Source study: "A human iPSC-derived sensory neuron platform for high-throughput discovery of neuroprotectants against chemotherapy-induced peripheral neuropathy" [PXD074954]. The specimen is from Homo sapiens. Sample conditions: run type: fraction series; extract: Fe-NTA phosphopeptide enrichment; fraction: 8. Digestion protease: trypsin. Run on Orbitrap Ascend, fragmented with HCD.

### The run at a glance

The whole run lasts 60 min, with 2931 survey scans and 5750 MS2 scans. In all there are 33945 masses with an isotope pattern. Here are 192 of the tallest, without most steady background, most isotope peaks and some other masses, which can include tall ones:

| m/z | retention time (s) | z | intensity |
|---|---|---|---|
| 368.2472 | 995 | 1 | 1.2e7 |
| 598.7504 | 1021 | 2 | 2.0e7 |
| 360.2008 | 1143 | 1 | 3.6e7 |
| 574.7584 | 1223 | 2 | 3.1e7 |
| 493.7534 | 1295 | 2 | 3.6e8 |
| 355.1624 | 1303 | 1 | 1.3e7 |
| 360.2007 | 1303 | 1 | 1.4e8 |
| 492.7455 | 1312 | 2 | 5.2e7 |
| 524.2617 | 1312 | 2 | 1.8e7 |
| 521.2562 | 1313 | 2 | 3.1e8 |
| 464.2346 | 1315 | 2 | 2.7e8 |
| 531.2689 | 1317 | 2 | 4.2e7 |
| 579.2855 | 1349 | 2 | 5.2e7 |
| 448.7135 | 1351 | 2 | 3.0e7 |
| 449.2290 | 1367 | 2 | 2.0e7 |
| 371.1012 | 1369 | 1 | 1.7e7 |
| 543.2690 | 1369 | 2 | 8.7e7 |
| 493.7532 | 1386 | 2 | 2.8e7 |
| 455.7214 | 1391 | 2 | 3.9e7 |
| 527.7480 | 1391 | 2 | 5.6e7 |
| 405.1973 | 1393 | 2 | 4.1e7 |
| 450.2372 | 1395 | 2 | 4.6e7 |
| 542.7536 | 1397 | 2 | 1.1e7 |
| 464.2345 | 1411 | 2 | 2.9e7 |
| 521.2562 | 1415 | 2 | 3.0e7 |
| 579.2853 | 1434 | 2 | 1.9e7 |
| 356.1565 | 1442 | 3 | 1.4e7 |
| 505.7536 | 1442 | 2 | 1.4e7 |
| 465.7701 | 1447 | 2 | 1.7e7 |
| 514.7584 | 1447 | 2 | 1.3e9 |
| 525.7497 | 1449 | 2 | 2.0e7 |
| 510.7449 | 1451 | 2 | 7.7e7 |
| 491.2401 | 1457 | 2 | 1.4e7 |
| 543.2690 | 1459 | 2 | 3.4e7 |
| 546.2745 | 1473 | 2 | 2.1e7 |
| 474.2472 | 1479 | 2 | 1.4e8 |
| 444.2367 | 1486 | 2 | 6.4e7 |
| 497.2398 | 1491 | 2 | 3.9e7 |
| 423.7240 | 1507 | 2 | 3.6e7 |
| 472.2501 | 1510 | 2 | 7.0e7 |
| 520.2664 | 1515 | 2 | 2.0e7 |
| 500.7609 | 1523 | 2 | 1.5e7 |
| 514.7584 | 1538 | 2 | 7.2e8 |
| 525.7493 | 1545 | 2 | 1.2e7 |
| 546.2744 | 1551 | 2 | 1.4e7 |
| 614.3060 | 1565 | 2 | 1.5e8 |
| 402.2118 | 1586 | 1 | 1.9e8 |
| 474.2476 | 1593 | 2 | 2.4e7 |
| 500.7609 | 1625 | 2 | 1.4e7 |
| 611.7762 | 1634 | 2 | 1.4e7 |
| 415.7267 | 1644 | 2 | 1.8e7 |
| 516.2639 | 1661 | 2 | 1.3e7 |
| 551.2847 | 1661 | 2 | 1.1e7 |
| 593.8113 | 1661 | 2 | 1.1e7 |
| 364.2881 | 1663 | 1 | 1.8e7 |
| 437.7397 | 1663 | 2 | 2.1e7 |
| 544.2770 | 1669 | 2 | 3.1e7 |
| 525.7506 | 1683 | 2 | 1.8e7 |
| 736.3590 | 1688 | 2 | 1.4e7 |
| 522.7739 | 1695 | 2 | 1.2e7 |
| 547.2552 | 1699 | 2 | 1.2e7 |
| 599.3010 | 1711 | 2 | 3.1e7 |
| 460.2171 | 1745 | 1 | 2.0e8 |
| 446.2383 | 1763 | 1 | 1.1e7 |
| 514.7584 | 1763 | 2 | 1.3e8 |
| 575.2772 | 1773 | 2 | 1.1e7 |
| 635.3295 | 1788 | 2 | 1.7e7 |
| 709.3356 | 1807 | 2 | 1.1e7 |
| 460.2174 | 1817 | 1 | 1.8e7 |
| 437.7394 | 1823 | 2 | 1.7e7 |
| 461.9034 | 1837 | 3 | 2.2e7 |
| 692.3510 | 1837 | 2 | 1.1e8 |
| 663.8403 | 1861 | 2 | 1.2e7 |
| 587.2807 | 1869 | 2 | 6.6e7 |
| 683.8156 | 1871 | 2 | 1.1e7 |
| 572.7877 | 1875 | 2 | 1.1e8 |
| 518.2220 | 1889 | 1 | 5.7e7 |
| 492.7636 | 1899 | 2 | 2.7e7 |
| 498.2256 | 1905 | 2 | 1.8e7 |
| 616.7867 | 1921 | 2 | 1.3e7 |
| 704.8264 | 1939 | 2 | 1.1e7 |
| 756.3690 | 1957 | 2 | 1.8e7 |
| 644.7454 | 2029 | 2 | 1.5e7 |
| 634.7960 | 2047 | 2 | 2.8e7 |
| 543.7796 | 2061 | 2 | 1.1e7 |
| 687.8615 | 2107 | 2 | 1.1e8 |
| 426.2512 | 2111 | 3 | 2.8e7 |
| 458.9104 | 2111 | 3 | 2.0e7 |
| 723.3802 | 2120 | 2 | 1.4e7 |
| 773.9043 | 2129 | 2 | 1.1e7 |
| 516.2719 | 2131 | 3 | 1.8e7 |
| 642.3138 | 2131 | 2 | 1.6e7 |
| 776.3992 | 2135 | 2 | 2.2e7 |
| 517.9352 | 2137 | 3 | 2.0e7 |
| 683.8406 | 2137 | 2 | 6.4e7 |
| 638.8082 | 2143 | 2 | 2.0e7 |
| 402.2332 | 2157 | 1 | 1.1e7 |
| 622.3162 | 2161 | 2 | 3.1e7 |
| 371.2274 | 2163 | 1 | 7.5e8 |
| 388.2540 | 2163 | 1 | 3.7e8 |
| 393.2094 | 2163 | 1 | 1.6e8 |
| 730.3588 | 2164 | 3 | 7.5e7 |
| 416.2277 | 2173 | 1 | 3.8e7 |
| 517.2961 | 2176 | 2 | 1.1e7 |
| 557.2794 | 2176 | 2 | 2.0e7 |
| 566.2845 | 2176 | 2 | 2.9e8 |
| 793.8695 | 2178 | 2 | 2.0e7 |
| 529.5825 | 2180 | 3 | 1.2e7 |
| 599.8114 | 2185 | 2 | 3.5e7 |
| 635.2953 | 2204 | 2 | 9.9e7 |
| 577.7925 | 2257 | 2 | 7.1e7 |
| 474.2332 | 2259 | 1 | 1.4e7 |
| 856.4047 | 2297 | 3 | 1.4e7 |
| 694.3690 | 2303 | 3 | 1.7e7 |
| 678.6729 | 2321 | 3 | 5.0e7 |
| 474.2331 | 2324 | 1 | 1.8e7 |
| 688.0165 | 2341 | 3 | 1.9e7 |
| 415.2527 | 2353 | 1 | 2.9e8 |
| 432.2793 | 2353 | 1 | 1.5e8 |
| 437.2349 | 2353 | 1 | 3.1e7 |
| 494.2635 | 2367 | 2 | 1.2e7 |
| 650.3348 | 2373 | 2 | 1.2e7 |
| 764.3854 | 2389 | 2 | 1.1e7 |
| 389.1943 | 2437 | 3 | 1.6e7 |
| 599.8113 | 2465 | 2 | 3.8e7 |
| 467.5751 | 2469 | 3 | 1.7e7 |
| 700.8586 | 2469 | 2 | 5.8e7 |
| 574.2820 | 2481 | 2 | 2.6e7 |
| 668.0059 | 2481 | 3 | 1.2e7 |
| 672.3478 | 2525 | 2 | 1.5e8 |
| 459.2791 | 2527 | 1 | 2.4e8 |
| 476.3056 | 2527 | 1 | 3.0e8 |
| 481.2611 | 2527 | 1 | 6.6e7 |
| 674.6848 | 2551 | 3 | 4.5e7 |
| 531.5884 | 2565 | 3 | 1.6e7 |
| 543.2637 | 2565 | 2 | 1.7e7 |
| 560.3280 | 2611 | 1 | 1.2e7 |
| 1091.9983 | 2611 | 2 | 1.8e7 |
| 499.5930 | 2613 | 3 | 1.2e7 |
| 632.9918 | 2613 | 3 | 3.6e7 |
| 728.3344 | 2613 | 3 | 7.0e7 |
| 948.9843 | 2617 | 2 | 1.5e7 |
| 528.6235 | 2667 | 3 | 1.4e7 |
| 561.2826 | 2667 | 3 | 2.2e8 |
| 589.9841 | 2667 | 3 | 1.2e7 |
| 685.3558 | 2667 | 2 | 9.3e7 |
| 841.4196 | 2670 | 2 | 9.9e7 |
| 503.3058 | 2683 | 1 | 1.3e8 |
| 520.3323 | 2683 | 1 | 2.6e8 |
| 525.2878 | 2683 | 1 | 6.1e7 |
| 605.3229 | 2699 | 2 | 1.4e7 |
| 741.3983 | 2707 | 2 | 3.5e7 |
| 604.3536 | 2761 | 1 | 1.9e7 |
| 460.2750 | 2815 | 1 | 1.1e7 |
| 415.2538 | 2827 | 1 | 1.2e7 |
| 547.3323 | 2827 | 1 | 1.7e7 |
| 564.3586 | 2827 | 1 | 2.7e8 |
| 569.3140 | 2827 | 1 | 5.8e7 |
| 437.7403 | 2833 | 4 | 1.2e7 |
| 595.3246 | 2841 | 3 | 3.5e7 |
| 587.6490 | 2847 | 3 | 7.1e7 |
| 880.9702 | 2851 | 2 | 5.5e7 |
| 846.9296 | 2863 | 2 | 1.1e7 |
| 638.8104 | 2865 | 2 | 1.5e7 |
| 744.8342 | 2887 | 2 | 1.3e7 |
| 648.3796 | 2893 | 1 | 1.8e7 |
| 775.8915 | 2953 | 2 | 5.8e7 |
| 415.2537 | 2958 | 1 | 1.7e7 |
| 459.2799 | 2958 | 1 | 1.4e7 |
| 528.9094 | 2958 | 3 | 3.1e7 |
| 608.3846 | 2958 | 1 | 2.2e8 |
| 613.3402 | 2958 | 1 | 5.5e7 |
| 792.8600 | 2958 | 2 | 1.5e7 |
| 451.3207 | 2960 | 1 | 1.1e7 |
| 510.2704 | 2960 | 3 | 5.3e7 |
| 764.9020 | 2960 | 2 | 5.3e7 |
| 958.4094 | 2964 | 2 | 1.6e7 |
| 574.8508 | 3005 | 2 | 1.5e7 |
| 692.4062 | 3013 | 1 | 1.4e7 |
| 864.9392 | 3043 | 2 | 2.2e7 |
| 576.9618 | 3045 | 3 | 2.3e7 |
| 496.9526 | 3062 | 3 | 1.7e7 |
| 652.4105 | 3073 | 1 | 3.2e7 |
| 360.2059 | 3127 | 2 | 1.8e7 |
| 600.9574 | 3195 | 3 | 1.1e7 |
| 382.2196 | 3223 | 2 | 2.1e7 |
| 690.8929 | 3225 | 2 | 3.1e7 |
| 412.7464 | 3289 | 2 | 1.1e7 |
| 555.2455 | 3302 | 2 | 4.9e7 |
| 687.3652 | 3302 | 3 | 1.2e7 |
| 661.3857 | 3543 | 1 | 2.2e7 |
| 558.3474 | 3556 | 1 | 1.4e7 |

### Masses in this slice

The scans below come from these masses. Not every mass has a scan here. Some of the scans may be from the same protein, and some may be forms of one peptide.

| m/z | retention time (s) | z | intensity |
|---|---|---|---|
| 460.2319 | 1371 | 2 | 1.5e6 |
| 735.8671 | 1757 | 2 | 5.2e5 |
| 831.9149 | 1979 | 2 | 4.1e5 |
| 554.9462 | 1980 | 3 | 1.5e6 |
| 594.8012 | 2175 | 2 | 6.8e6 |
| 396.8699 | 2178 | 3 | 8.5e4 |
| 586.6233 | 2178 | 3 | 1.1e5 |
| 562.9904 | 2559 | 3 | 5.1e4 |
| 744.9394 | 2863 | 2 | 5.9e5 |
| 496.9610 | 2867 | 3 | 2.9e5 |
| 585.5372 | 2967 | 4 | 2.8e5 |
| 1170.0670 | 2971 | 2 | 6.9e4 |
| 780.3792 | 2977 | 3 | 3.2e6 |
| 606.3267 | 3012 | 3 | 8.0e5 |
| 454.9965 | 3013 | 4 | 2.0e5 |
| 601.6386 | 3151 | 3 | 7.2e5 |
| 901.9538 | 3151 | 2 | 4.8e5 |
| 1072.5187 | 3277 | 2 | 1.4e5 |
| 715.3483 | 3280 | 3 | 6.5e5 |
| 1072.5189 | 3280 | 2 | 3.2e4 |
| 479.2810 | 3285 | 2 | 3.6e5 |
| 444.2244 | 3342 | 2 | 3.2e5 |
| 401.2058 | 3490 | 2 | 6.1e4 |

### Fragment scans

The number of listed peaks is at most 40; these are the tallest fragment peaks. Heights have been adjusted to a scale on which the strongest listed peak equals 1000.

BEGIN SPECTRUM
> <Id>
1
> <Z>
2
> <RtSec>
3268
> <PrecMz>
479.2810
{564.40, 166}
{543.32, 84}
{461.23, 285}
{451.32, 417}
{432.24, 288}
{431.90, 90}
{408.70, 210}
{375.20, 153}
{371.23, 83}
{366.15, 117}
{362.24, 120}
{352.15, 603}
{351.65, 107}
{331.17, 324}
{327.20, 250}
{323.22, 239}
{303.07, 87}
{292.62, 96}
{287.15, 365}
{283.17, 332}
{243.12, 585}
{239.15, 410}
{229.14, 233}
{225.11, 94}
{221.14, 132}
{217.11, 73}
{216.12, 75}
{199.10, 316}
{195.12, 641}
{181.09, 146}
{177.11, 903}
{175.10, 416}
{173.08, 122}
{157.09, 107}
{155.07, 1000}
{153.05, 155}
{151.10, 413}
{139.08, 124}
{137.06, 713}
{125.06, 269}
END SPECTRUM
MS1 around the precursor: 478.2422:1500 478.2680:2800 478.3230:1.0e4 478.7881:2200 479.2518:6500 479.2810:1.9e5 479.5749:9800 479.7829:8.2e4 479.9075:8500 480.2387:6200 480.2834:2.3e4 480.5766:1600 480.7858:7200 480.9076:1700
Ion assignments: nothing assigned
Peptide call: unassigned

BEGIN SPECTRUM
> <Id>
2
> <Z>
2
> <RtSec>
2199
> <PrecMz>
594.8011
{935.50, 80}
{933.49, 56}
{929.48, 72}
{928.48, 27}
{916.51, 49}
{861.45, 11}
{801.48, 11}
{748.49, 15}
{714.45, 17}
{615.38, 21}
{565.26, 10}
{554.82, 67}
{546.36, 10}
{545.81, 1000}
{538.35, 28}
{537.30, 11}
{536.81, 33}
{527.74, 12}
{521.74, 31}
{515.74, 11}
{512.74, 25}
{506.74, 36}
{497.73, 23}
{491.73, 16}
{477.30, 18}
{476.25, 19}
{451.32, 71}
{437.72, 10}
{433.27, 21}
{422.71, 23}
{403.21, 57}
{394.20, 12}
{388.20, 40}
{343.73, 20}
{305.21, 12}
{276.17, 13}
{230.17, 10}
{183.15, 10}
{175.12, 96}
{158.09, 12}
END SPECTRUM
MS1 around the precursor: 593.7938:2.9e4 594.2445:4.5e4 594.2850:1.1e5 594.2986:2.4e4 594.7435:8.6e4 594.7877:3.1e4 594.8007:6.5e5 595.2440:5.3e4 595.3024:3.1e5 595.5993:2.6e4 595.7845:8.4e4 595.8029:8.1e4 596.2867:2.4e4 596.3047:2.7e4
Ion assignments:
175.12	y1
476.25	y4
433.27	b1
546.36	b2
158.09	y1-NH3
615.38	b3-H3PO4
714.45	b4-H3PO4
801.48	b5-H3PO4
916.51	b6-H3PO4
545.81	prec-H3PO4++
305.21	whole tag
Peptide call: (tmtpro)-QLS(ph)VSDR, firm
From: Ubiquitin carboxyl-terminal hydrolase 24 (USP24, Q9UPU5)

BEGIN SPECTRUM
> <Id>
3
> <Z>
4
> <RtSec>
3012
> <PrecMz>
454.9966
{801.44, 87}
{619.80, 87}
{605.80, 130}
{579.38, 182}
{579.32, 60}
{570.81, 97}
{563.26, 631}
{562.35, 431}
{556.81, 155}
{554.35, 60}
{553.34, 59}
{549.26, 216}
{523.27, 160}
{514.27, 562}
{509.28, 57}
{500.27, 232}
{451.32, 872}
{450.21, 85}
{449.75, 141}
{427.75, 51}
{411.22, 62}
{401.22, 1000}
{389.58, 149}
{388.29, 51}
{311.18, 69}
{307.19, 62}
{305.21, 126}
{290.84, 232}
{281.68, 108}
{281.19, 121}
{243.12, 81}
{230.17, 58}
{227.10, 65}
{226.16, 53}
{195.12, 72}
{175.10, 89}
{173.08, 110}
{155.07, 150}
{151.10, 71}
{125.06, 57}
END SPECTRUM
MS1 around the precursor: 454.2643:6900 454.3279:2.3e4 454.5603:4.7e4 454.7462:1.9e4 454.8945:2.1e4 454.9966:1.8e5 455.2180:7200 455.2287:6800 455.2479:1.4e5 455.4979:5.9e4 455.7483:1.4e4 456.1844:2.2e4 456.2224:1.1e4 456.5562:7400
Ion assignments:
451.32	y1
226.16	y1++
579.38	y2
311.18	b2++
450.21	b4++
563.26	b6++
619.80	b7++
562.35	y2-NH3
281.68	y2-NH3++
801.44	b4-H3PO4
401.22	b4-H3PO4++
449.75	b5-H3PO4++
514.27	b6-H3PO4++
570.81	b7-H3PO4++
227.10	internal PE
305.21	whole tag
Peptide call: (tmtpro)-RC(cam)PT(ph)PEIQK(tmtpro), firm
From: Ubiquitin carboxyl-terminal hydrolase 8 (USP8, P40818)

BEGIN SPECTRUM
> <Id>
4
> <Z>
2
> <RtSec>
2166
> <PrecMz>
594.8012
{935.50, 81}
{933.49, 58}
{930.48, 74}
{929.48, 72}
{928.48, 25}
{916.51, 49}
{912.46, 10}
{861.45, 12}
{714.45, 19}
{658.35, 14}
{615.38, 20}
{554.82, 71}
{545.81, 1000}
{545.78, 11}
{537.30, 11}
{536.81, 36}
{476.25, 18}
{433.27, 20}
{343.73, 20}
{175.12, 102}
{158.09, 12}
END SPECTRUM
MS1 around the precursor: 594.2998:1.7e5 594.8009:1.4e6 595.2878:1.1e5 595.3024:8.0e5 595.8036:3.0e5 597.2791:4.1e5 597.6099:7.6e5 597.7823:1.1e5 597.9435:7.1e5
The same precursor as scan 2. Shared peaks include that scan's b1, y1 and y4.
Ion assignments:
175.12	y1
476.25	y4
433.27	b1
158.09	y1-NH3
658.35	y6-H3PO4
615.38	b3-H3PO4
714.45	b4-H3PO4
916.51	b6-H3PO4
545.81	prec-H3PO4++
Peptide call: (tmtpro)-QLS(ph)VSDR, good
From: Ubiquitin carboxyl-terminal hydrolase 24 (USP24, Q9UPU5)

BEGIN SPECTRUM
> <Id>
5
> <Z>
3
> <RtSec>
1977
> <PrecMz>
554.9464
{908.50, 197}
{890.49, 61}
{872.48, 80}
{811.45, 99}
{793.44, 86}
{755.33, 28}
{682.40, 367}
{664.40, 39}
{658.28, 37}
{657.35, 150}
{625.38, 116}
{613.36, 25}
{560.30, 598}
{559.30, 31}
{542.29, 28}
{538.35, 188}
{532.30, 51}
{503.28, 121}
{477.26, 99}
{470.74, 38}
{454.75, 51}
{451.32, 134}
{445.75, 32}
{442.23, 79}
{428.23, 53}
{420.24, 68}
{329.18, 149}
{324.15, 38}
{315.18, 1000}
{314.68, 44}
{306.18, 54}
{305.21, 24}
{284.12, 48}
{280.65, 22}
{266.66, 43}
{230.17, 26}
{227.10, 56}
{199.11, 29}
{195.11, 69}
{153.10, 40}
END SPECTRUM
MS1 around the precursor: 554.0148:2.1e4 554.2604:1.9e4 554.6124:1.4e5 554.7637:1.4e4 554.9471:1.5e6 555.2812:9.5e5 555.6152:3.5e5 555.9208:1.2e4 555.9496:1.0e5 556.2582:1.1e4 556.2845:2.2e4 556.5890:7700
Ion assignments:
451.32	y1
538.35	y2
625.38	y3
682.40	y4
811.45	y5
908.50	y6
454.75	y6++
503.28	y7++
420.24	b1
477.26	b2
658.28	b3
755.33	b4
664.40	y4-H2O
793.44	y5-H2O
890.49	y6-H2O
445.75	y6-H2O++
560.30	b3-H3PO4
657.35	b4-H3PO4
195.11	internal PP
199.11	internal PE-CO
227.10	internal PE
284.12	internal PEG
324.15	internal PPE
305.21	whole tag
Peptide call: (tmtpro)-DGT(ph)PPEGSSK(tmtpro), firm
From: Adhesion G protein-coupled receptor L3 (ADGRL3, Q9HAR2)

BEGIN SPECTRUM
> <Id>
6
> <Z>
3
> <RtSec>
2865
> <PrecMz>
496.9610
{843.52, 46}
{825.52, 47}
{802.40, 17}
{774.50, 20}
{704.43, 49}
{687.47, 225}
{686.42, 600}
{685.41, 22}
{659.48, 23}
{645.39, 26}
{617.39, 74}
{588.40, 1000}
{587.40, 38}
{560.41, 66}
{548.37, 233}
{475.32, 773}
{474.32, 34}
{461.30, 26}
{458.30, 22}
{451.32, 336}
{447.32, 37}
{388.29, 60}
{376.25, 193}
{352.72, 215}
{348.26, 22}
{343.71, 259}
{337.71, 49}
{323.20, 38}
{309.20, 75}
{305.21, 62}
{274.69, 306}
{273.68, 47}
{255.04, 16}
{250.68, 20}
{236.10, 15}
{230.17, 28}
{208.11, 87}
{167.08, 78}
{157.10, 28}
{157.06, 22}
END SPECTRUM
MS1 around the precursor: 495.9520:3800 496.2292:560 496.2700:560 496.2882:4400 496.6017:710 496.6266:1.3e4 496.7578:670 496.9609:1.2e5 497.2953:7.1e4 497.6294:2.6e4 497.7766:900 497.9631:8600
Ion assignments:
451.32	y1
548.37	y2
274.69	y2++
802.40	y4
376.25	b1
475.32	b2
588.40	b3
687.47	b4
774.50	b5
617.39	y3-H3PO4
309.20	y3-H3PO4++
704.43	y4-H3PO4
352.72	y4-H3PO4++
843.52	b6-H3PO4
348.26	a1
447.32	a2
560.41	a3
659.48	a4
255.04	internal SS(ph)
305.21	whole tag
Peptide call: (tmtpro)-AVIVSS(ph)PK(tmtpro), firm
From: Zinc finger protein 638 (ZNF638, Q14966)

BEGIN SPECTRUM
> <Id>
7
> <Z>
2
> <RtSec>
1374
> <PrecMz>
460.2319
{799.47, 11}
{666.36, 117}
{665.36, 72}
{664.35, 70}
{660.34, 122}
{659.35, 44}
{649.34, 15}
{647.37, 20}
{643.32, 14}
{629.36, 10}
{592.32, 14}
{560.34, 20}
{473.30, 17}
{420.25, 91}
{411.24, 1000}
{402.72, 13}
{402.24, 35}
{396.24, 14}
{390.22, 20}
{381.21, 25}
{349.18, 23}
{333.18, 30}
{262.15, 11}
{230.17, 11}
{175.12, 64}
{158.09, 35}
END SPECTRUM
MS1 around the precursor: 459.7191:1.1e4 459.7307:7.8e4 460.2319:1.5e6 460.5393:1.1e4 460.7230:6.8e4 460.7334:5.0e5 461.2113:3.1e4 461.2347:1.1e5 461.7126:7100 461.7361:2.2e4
Ion assignments: nothing assigned
Peptide call: unassigned

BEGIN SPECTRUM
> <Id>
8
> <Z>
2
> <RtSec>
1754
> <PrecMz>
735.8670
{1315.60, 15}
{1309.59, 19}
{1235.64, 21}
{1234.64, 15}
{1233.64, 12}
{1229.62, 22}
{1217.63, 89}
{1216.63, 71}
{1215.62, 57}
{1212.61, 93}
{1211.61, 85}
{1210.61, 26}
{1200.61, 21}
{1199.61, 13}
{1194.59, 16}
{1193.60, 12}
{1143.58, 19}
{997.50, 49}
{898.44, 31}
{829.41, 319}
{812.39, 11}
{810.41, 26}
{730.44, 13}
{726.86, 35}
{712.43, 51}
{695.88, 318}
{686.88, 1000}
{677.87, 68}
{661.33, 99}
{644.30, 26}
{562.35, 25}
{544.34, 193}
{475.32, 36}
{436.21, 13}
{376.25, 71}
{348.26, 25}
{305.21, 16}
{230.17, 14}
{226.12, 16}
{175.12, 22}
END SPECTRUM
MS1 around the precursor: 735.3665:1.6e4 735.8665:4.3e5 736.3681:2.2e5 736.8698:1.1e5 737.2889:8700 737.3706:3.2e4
Ion assignments:
175.12	y1
436.21	y4
661.33	y6
829.41	y8
376.25	b1
475.32	b2
810.41	b5
644.30	y6-NH3
812.39	y8-NH3
898.44	y9-H3PO4
997.50	y10-H3PO4
544.34	b3-H3PO4
712.43	b5-H3PO4
348.26	a1
686.88	prec-H3PO4++
726.86	prec-H2O++
226.12	internal PQ
305.21	whole tag
Peptide call: (tmtpro)-AVS(ph)PAPQSSSR, firm
From: Ubiquitin carboxyl-terminal hydrolase 36 (USP36, Q9P275)

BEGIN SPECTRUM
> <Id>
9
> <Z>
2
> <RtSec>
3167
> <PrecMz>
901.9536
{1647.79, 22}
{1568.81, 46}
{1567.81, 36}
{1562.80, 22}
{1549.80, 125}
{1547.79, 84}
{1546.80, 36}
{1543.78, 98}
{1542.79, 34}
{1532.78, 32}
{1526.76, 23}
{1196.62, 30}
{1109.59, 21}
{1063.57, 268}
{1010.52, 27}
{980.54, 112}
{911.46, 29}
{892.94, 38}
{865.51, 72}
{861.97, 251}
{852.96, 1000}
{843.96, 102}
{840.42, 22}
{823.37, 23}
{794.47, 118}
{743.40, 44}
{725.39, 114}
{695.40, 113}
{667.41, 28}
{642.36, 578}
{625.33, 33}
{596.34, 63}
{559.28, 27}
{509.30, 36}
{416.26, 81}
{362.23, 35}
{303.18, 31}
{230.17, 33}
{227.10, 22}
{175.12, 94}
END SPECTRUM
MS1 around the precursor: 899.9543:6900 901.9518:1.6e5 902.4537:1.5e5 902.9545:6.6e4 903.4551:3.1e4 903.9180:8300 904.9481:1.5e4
Ion assignments:
175.12	y1
303.18	y2
416.26	y3
642.36	y5
823.37	y6
362.23	b1
509.30	b2
596.34	b3
695.40	b4
794.47	b5
865.51	b6
980.54	b7
625.33	y5-NH3
725.39	y6-H3PO4
840.42	y7-H3PO4
911.46	y8-H3PO4
1010.52	y9-H3PO4
1109.59	y10-H3PO4
1196.62	y11-H3PO4
1063.57	b8-H3PO4
667.41	a4
852.96	prec-H3PO4++
892.94	prec-H2O++
227.10	internal PE
Peptide call: (tmtpro)-GFSVVADT(ph)PELQR, firm
From: LIM and SH3 domain protein 1 (LASP1, Q14847)

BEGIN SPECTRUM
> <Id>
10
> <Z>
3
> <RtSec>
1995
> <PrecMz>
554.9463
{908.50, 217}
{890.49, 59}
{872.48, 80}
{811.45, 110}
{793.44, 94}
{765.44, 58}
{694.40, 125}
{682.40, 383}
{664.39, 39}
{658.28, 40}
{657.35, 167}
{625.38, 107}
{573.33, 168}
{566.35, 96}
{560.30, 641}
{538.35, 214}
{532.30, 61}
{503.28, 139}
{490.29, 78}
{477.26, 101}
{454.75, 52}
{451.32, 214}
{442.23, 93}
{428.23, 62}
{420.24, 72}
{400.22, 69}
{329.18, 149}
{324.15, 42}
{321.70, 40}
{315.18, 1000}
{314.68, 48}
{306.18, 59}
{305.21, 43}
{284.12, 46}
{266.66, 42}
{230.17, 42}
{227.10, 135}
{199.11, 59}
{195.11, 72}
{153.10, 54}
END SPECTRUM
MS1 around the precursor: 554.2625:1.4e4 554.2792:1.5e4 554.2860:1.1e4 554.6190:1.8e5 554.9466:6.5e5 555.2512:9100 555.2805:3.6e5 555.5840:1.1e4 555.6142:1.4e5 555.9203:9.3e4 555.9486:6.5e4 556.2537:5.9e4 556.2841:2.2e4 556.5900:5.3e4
The same precursor as scan 5 and at about the same time. The peaks in common include that scan's y1, y2, y3, y4, y5, y6, y6++ and y7++.
Ion assignments:
451.32	y1
538.35	y2
625.38	y3
682.40	y4
811.45	y5
908.50	y6
454.75	y6++
503.28	y7++
420.24	b1
477.26	b2
658.28	b3
664.39	y4-H2O
793.44	y5-H2O
890.49	y6-H2O
560.30	b3-H3PO4
657.35	b4-H3PO4
195.11	internal PP
199.11	internal PE-CO
227.10	internal PE
284.12	internal PEG
324.15	internal PPE
305.21	whole tag
Peptide call: (tmtpro)-DGT(ph)PPEGSSK(tmtpro), firm
From: Adhesion G protein-coupled receptor L3 (ADGRL3, Q9HAR2)

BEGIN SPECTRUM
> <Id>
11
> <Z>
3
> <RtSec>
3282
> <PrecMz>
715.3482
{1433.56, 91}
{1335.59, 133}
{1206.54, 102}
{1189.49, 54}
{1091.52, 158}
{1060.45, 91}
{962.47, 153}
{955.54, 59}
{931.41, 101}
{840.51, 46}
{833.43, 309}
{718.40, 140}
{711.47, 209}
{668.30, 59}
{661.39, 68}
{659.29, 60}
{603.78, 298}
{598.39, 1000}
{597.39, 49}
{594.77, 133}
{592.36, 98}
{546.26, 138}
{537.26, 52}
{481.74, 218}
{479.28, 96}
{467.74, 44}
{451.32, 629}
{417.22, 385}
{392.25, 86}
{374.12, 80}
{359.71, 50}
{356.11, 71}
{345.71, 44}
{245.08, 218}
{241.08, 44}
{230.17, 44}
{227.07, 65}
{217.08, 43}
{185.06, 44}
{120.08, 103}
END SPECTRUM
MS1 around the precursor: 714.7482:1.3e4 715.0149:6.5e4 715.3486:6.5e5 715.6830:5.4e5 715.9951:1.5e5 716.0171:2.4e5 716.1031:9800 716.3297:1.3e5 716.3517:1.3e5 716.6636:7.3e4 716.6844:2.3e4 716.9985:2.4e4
Ion assignments:
451.32	y1
598.39	y2
711.47	y3
840.51	y4
955.54	y5
392.25	b1
479.28	b2
592.36	b3
931.41	b6
1060.45	b7
1189.49	b8
1433.56	b10
661.39	b4-H3PO4
718.40	b5-H3PO4
833.43	b6-H3PO4
962.47	b7-H3PO4
1091.52	b8-H3PO4
1206.54	b9-H3PO4
1335.59	b10-H3PO4
217.08	internal DE-CO
227.07	internal DE-H2O
245.08	internal DE
356.11	internal DEE-H2O
374.12	internal DEE
120.08	imm. F
Peptide call: (tmtpro)-SSLS(ph)GDEEDELFK(tmtpro), firm
From: FK506-binding protein 15 (FKBP15, Q5T1M5)

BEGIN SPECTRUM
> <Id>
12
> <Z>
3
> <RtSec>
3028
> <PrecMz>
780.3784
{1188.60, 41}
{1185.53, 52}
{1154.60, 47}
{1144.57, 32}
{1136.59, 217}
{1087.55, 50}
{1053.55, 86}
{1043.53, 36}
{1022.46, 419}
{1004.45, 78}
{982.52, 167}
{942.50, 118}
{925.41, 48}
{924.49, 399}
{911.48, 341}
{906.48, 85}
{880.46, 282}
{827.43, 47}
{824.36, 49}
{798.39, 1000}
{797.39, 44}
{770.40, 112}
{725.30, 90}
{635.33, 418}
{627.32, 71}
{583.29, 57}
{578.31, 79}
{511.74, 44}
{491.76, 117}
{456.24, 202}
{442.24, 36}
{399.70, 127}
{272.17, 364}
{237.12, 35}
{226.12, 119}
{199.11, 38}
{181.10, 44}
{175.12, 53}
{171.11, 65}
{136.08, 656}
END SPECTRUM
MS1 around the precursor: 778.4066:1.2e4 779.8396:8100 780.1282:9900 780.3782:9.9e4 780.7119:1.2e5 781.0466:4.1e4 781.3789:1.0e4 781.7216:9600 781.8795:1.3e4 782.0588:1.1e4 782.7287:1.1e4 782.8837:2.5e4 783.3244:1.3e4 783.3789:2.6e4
Ion assignments:
175.12	y1
272.17	y2
725.30	y6
824.36	y7
925.41	y8
1022.46	y9
511.74	y9++
1185.53	y10
578.31	b3
635.33	b4
798.39	b5
911.48	b6
982.52	b7
1053.55	b8
1154.60	b9
442.24	y4-H3PO4
627.32	y6-H3PO4
827.43	y8-H3PO4
924.49	y9-H3PO4
1004.45	y9-H2O
1087.55	y10-H3PO4
1188.60	y11-H3PO4
1136.59	b9-H2O
770.40	a5
171.11	internal PT-CO
181.10	internal PT-H2O
199.11	internal PT
136.08	imm. Y
Peptide call: (tmtpro)-GSEGYLAATYPTVGQTS(ph)PR, good
From: Neurofibromin (NF1, P21359)

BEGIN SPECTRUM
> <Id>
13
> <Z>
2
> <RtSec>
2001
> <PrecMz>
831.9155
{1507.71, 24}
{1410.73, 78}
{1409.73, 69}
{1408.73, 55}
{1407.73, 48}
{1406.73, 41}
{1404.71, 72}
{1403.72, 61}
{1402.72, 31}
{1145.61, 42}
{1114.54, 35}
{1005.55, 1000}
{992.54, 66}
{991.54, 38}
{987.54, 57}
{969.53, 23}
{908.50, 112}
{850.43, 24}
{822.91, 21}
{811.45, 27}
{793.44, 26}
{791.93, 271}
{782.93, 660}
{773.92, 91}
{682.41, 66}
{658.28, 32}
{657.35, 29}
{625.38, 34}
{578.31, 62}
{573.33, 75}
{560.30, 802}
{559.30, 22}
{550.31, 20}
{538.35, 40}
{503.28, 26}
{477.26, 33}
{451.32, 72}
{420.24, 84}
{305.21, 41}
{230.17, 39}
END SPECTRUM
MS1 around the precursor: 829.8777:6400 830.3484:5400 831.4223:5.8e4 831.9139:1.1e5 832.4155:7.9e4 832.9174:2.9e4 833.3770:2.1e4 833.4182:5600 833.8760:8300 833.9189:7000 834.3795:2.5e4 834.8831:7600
Same neutral mass as scan 10, in a different charge state and at about the same time. Recurring here: that scan's b3, y1, y2, y3, y4, y5, y6 and y7++.
Ion assignments:
451.32	y1
538.35	y2
625.38	y3
682.41	y4
811.45	y5
908.50	y6
1005.55	y7
503.28	y7++
420.24	b1
477.26	b2
658.28	b3
793.44	y5-H2O
987.54	y7-H2O
1145.61	y9-H3PO4
560.30	b3-H3PO4
657.35	b4-H3PO4
782.93	prec-H3PO4++
822.91	prec-H2O++
305.21	whole tag
Peptide call: (tmtpro)-DGT(ph)PPEGSSK(tmtpro), firm
From: Adhesion G protein-coupled receptor L3 (ADGRL3, Q9HAR2)

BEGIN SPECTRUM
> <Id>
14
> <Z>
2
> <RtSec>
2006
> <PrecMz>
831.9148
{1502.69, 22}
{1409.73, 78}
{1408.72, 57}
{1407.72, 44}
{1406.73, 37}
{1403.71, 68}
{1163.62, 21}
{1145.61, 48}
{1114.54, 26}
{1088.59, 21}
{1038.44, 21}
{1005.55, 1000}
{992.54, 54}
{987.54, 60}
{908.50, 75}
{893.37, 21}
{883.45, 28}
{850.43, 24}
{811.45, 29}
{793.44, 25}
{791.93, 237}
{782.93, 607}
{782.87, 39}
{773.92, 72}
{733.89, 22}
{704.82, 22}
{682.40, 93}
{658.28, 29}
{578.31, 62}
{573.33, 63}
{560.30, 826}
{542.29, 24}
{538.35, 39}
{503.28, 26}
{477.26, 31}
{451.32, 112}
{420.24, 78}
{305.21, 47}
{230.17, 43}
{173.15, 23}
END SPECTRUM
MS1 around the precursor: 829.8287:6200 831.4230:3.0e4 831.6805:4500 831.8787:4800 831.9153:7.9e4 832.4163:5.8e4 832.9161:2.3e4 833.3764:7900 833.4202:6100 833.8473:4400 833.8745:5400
Same precursor as scan 13 and at about the same time. Recurring here: scan 13's b3, y1, y2, y4, y5, y6, y7 and y7++.
Ion assignments:
451.32	y1
538.35	y2
682.40	y4
811.45	y5
908.50	y6
1005.55	y7
503.28	y7++
420.24	b1
477.26	b2
658.28	b3
1038.44	b7
793.44	y5-H2O
987.54	y7-H2O
1088.59	y8-H3PO4
1145.61	y9-H3PO4
560.30	b3-H3PO4
883.45	b6-H3PO4
1114.54	b9-H3PO4
782.93	prec-H3PO4++
305.21	whole tag
Peptide call: (tmtpro)-DGT(ph)PPEGSSK(tmtpro), firm
From: Adhesion G protein-coupled receptor L3 (ADGRL3, Q9HAR2)

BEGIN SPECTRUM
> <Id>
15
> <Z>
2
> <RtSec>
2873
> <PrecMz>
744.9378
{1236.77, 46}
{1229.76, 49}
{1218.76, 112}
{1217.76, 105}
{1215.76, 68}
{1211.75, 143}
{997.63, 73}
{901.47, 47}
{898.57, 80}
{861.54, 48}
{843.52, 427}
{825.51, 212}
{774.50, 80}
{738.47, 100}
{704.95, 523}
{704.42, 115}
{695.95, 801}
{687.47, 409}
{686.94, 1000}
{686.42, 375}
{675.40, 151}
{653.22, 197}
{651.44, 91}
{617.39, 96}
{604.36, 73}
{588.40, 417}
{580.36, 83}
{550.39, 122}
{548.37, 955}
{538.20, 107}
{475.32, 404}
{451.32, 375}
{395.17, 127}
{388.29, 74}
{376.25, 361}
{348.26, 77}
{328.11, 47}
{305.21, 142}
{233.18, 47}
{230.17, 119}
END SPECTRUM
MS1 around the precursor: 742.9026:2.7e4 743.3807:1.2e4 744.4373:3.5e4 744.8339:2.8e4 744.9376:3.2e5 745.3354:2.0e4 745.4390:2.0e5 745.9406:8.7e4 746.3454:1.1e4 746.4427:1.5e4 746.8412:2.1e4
The same neutral mass as scan 6, at another charge and at about the same time. The peaks in common include that scan's b1, b2, b3, b4, b5, y1 and y2.
Ion assignments:
451.32	y1
548.37	y2
901.47	y5
376.25	b1
475.32	b2
588.40	b3
687.47	b4
774.50	b5
617.39	y3-H3PO4
704.42	y4-H3PO4
843.52	b6-H3PO4
348.26	a1
695.95	prec-H3PO4++
305.21	whole tag
Peptide call: (tmtpro)-AVIVSS(ph)PK(tmtpro), firm
From: Zinc finger protein 638 (ZNF638, Q14966)

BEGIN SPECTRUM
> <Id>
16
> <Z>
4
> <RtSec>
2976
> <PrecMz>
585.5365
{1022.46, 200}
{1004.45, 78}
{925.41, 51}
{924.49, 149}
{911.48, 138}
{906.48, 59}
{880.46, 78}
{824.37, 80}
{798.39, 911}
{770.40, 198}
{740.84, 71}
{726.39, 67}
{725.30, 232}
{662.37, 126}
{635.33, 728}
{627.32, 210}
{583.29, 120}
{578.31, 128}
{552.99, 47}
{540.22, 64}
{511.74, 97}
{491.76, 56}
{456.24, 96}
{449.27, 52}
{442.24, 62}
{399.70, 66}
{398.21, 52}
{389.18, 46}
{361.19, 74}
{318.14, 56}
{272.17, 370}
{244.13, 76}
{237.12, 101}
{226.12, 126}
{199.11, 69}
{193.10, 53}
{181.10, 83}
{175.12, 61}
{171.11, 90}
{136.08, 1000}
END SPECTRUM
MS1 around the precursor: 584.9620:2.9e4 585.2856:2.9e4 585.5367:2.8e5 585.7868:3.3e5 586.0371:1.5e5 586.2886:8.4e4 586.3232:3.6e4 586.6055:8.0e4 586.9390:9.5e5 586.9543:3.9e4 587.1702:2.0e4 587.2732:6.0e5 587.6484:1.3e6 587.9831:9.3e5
Same neutral mass as scan 12, at another charge. Recurring here: scan 12's b6, y1, y2, y6, y7, y8, y9 and y9++.
Ion assignments:
175.12	y1
272.17	y2
540.22	y4
725.30	y6
824.37	y7
925.41	y8
1022.46	y9
511.74	y9++
449.27	b2
578.31	b3
635.33	b4
798.39	b5
911.48	b6
442.24	y4-H3PO4
627.32	y6-H3PO4
726.39	y7-H3PO4
924.49	y9-H3PO4
1004.45	y9-H2O
770.40	a5
171.11	internal PT-CO
181.10	internal PT-H2O
199.11	internal PT
226.12	internal AAT-H2O
244.13	internal AAT
136.08	imm. Y
Peptide call: (tmtpro)-GSEGYLAATYPTVGQTS(ph)PR, good; (tmtpro)-GSEGYLAATYPTVGQT(ph)SPR, speculative
From: Neurofibromin (NF1, P21359)

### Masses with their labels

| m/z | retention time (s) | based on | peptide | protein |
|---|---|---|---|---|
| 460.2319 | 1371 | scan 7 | unlabelled | - |
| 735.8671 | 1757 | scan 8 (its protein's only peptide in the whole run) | (tmtpro)-AVS(ph)PAPQSSSR | USP36 (rests on one peptide) |
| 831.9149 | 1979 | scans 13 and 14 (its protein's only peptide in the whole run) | (tmtpro)-DGT(ph)PPEGSSK(tmtpro) | ADGRL3 (rests on one peptide) |
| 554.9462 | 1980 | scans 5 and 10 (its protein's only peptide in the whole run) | (tmtpro)-DGT(ph)PPEGSSK(tmtpro) | ADGRL3 (rests on one peptide) |
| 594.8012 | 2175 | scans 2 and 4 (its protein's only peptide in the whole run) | (tmtpro)-QLS(ph)VSDR | USP24 (rests on one peptide) |
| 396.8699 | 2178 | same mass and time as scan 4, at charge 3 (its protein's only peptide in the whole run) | (tmtpro)-QLS(ph)VSDR | USP24 (rests on one peptide) |
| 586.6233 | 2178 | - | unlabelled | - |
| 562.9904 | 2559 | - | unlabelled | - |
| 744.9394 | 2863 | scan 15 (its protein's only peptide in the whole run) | (tmtpro)-AVIVSS(ph)PK(tmtpro) | ZNF638 (rests on one peptide) |
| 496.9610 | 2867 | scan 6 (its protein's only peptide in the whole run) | (tmtpro)-AVIVSS(ph)PK(tmtpro) | ZNF638 (rests on one peptide) |
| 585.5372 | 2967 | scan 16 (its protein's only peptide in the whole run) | (tmtpro)-GSEGYLAATYPTVGQTS(ph)PR (site uncertain) | NF1 (rests on one peptide) |
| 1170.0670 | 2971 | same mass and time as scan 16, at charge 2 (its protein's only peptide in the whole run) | (tmtpro)-GSEGYLAATYPTVGQTS(ph)PR (site uncertain) | NF1 (rests on one peptide) |
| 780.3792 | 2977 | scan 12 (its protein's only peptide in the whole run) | (tmtpro)-GSEGYLAATYPTVGQTS(ph)PR | NF1 (rests on one peptide) |
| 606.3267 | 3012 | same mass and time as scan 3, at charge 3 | (tmtpro)-RC(cam)PT(ph)PEIQK(tmtpro) | USP8 |
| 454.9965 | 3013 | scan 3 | (tmtpro)-RC(cam)PT(ph)PEIQK(tmtpro) | USP8 |
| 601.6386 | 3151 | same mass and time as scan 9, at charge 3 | (tmtpro)-GFSVVADT(ph)PELQR | LASP1 |
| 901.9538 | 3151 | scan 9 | (tmtpro)-GFSVVADT(ph)PELQR | LASP1 |
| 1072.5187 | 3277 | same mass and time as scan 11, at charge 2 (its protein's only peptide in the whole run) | (tmtpro)-SSLS(ph)GDEEDELFK(tmtpro) | FKBP15 (rests on one peptide) |
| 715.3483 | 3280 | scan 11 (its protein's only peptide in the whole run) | (tmtpro)-SSLS(ph)GDEEDELFK(tmtpro) | FKBP15 (rests on one peptide) |
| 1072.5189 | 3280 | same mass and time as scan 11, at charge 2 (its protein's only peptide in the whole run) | (tmtpro)-SSLS(ph)GDEEDELFK(tmtpro) | FKBP15 (rests on one peptide) |
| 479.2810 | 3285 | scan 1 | unlabelled | - |
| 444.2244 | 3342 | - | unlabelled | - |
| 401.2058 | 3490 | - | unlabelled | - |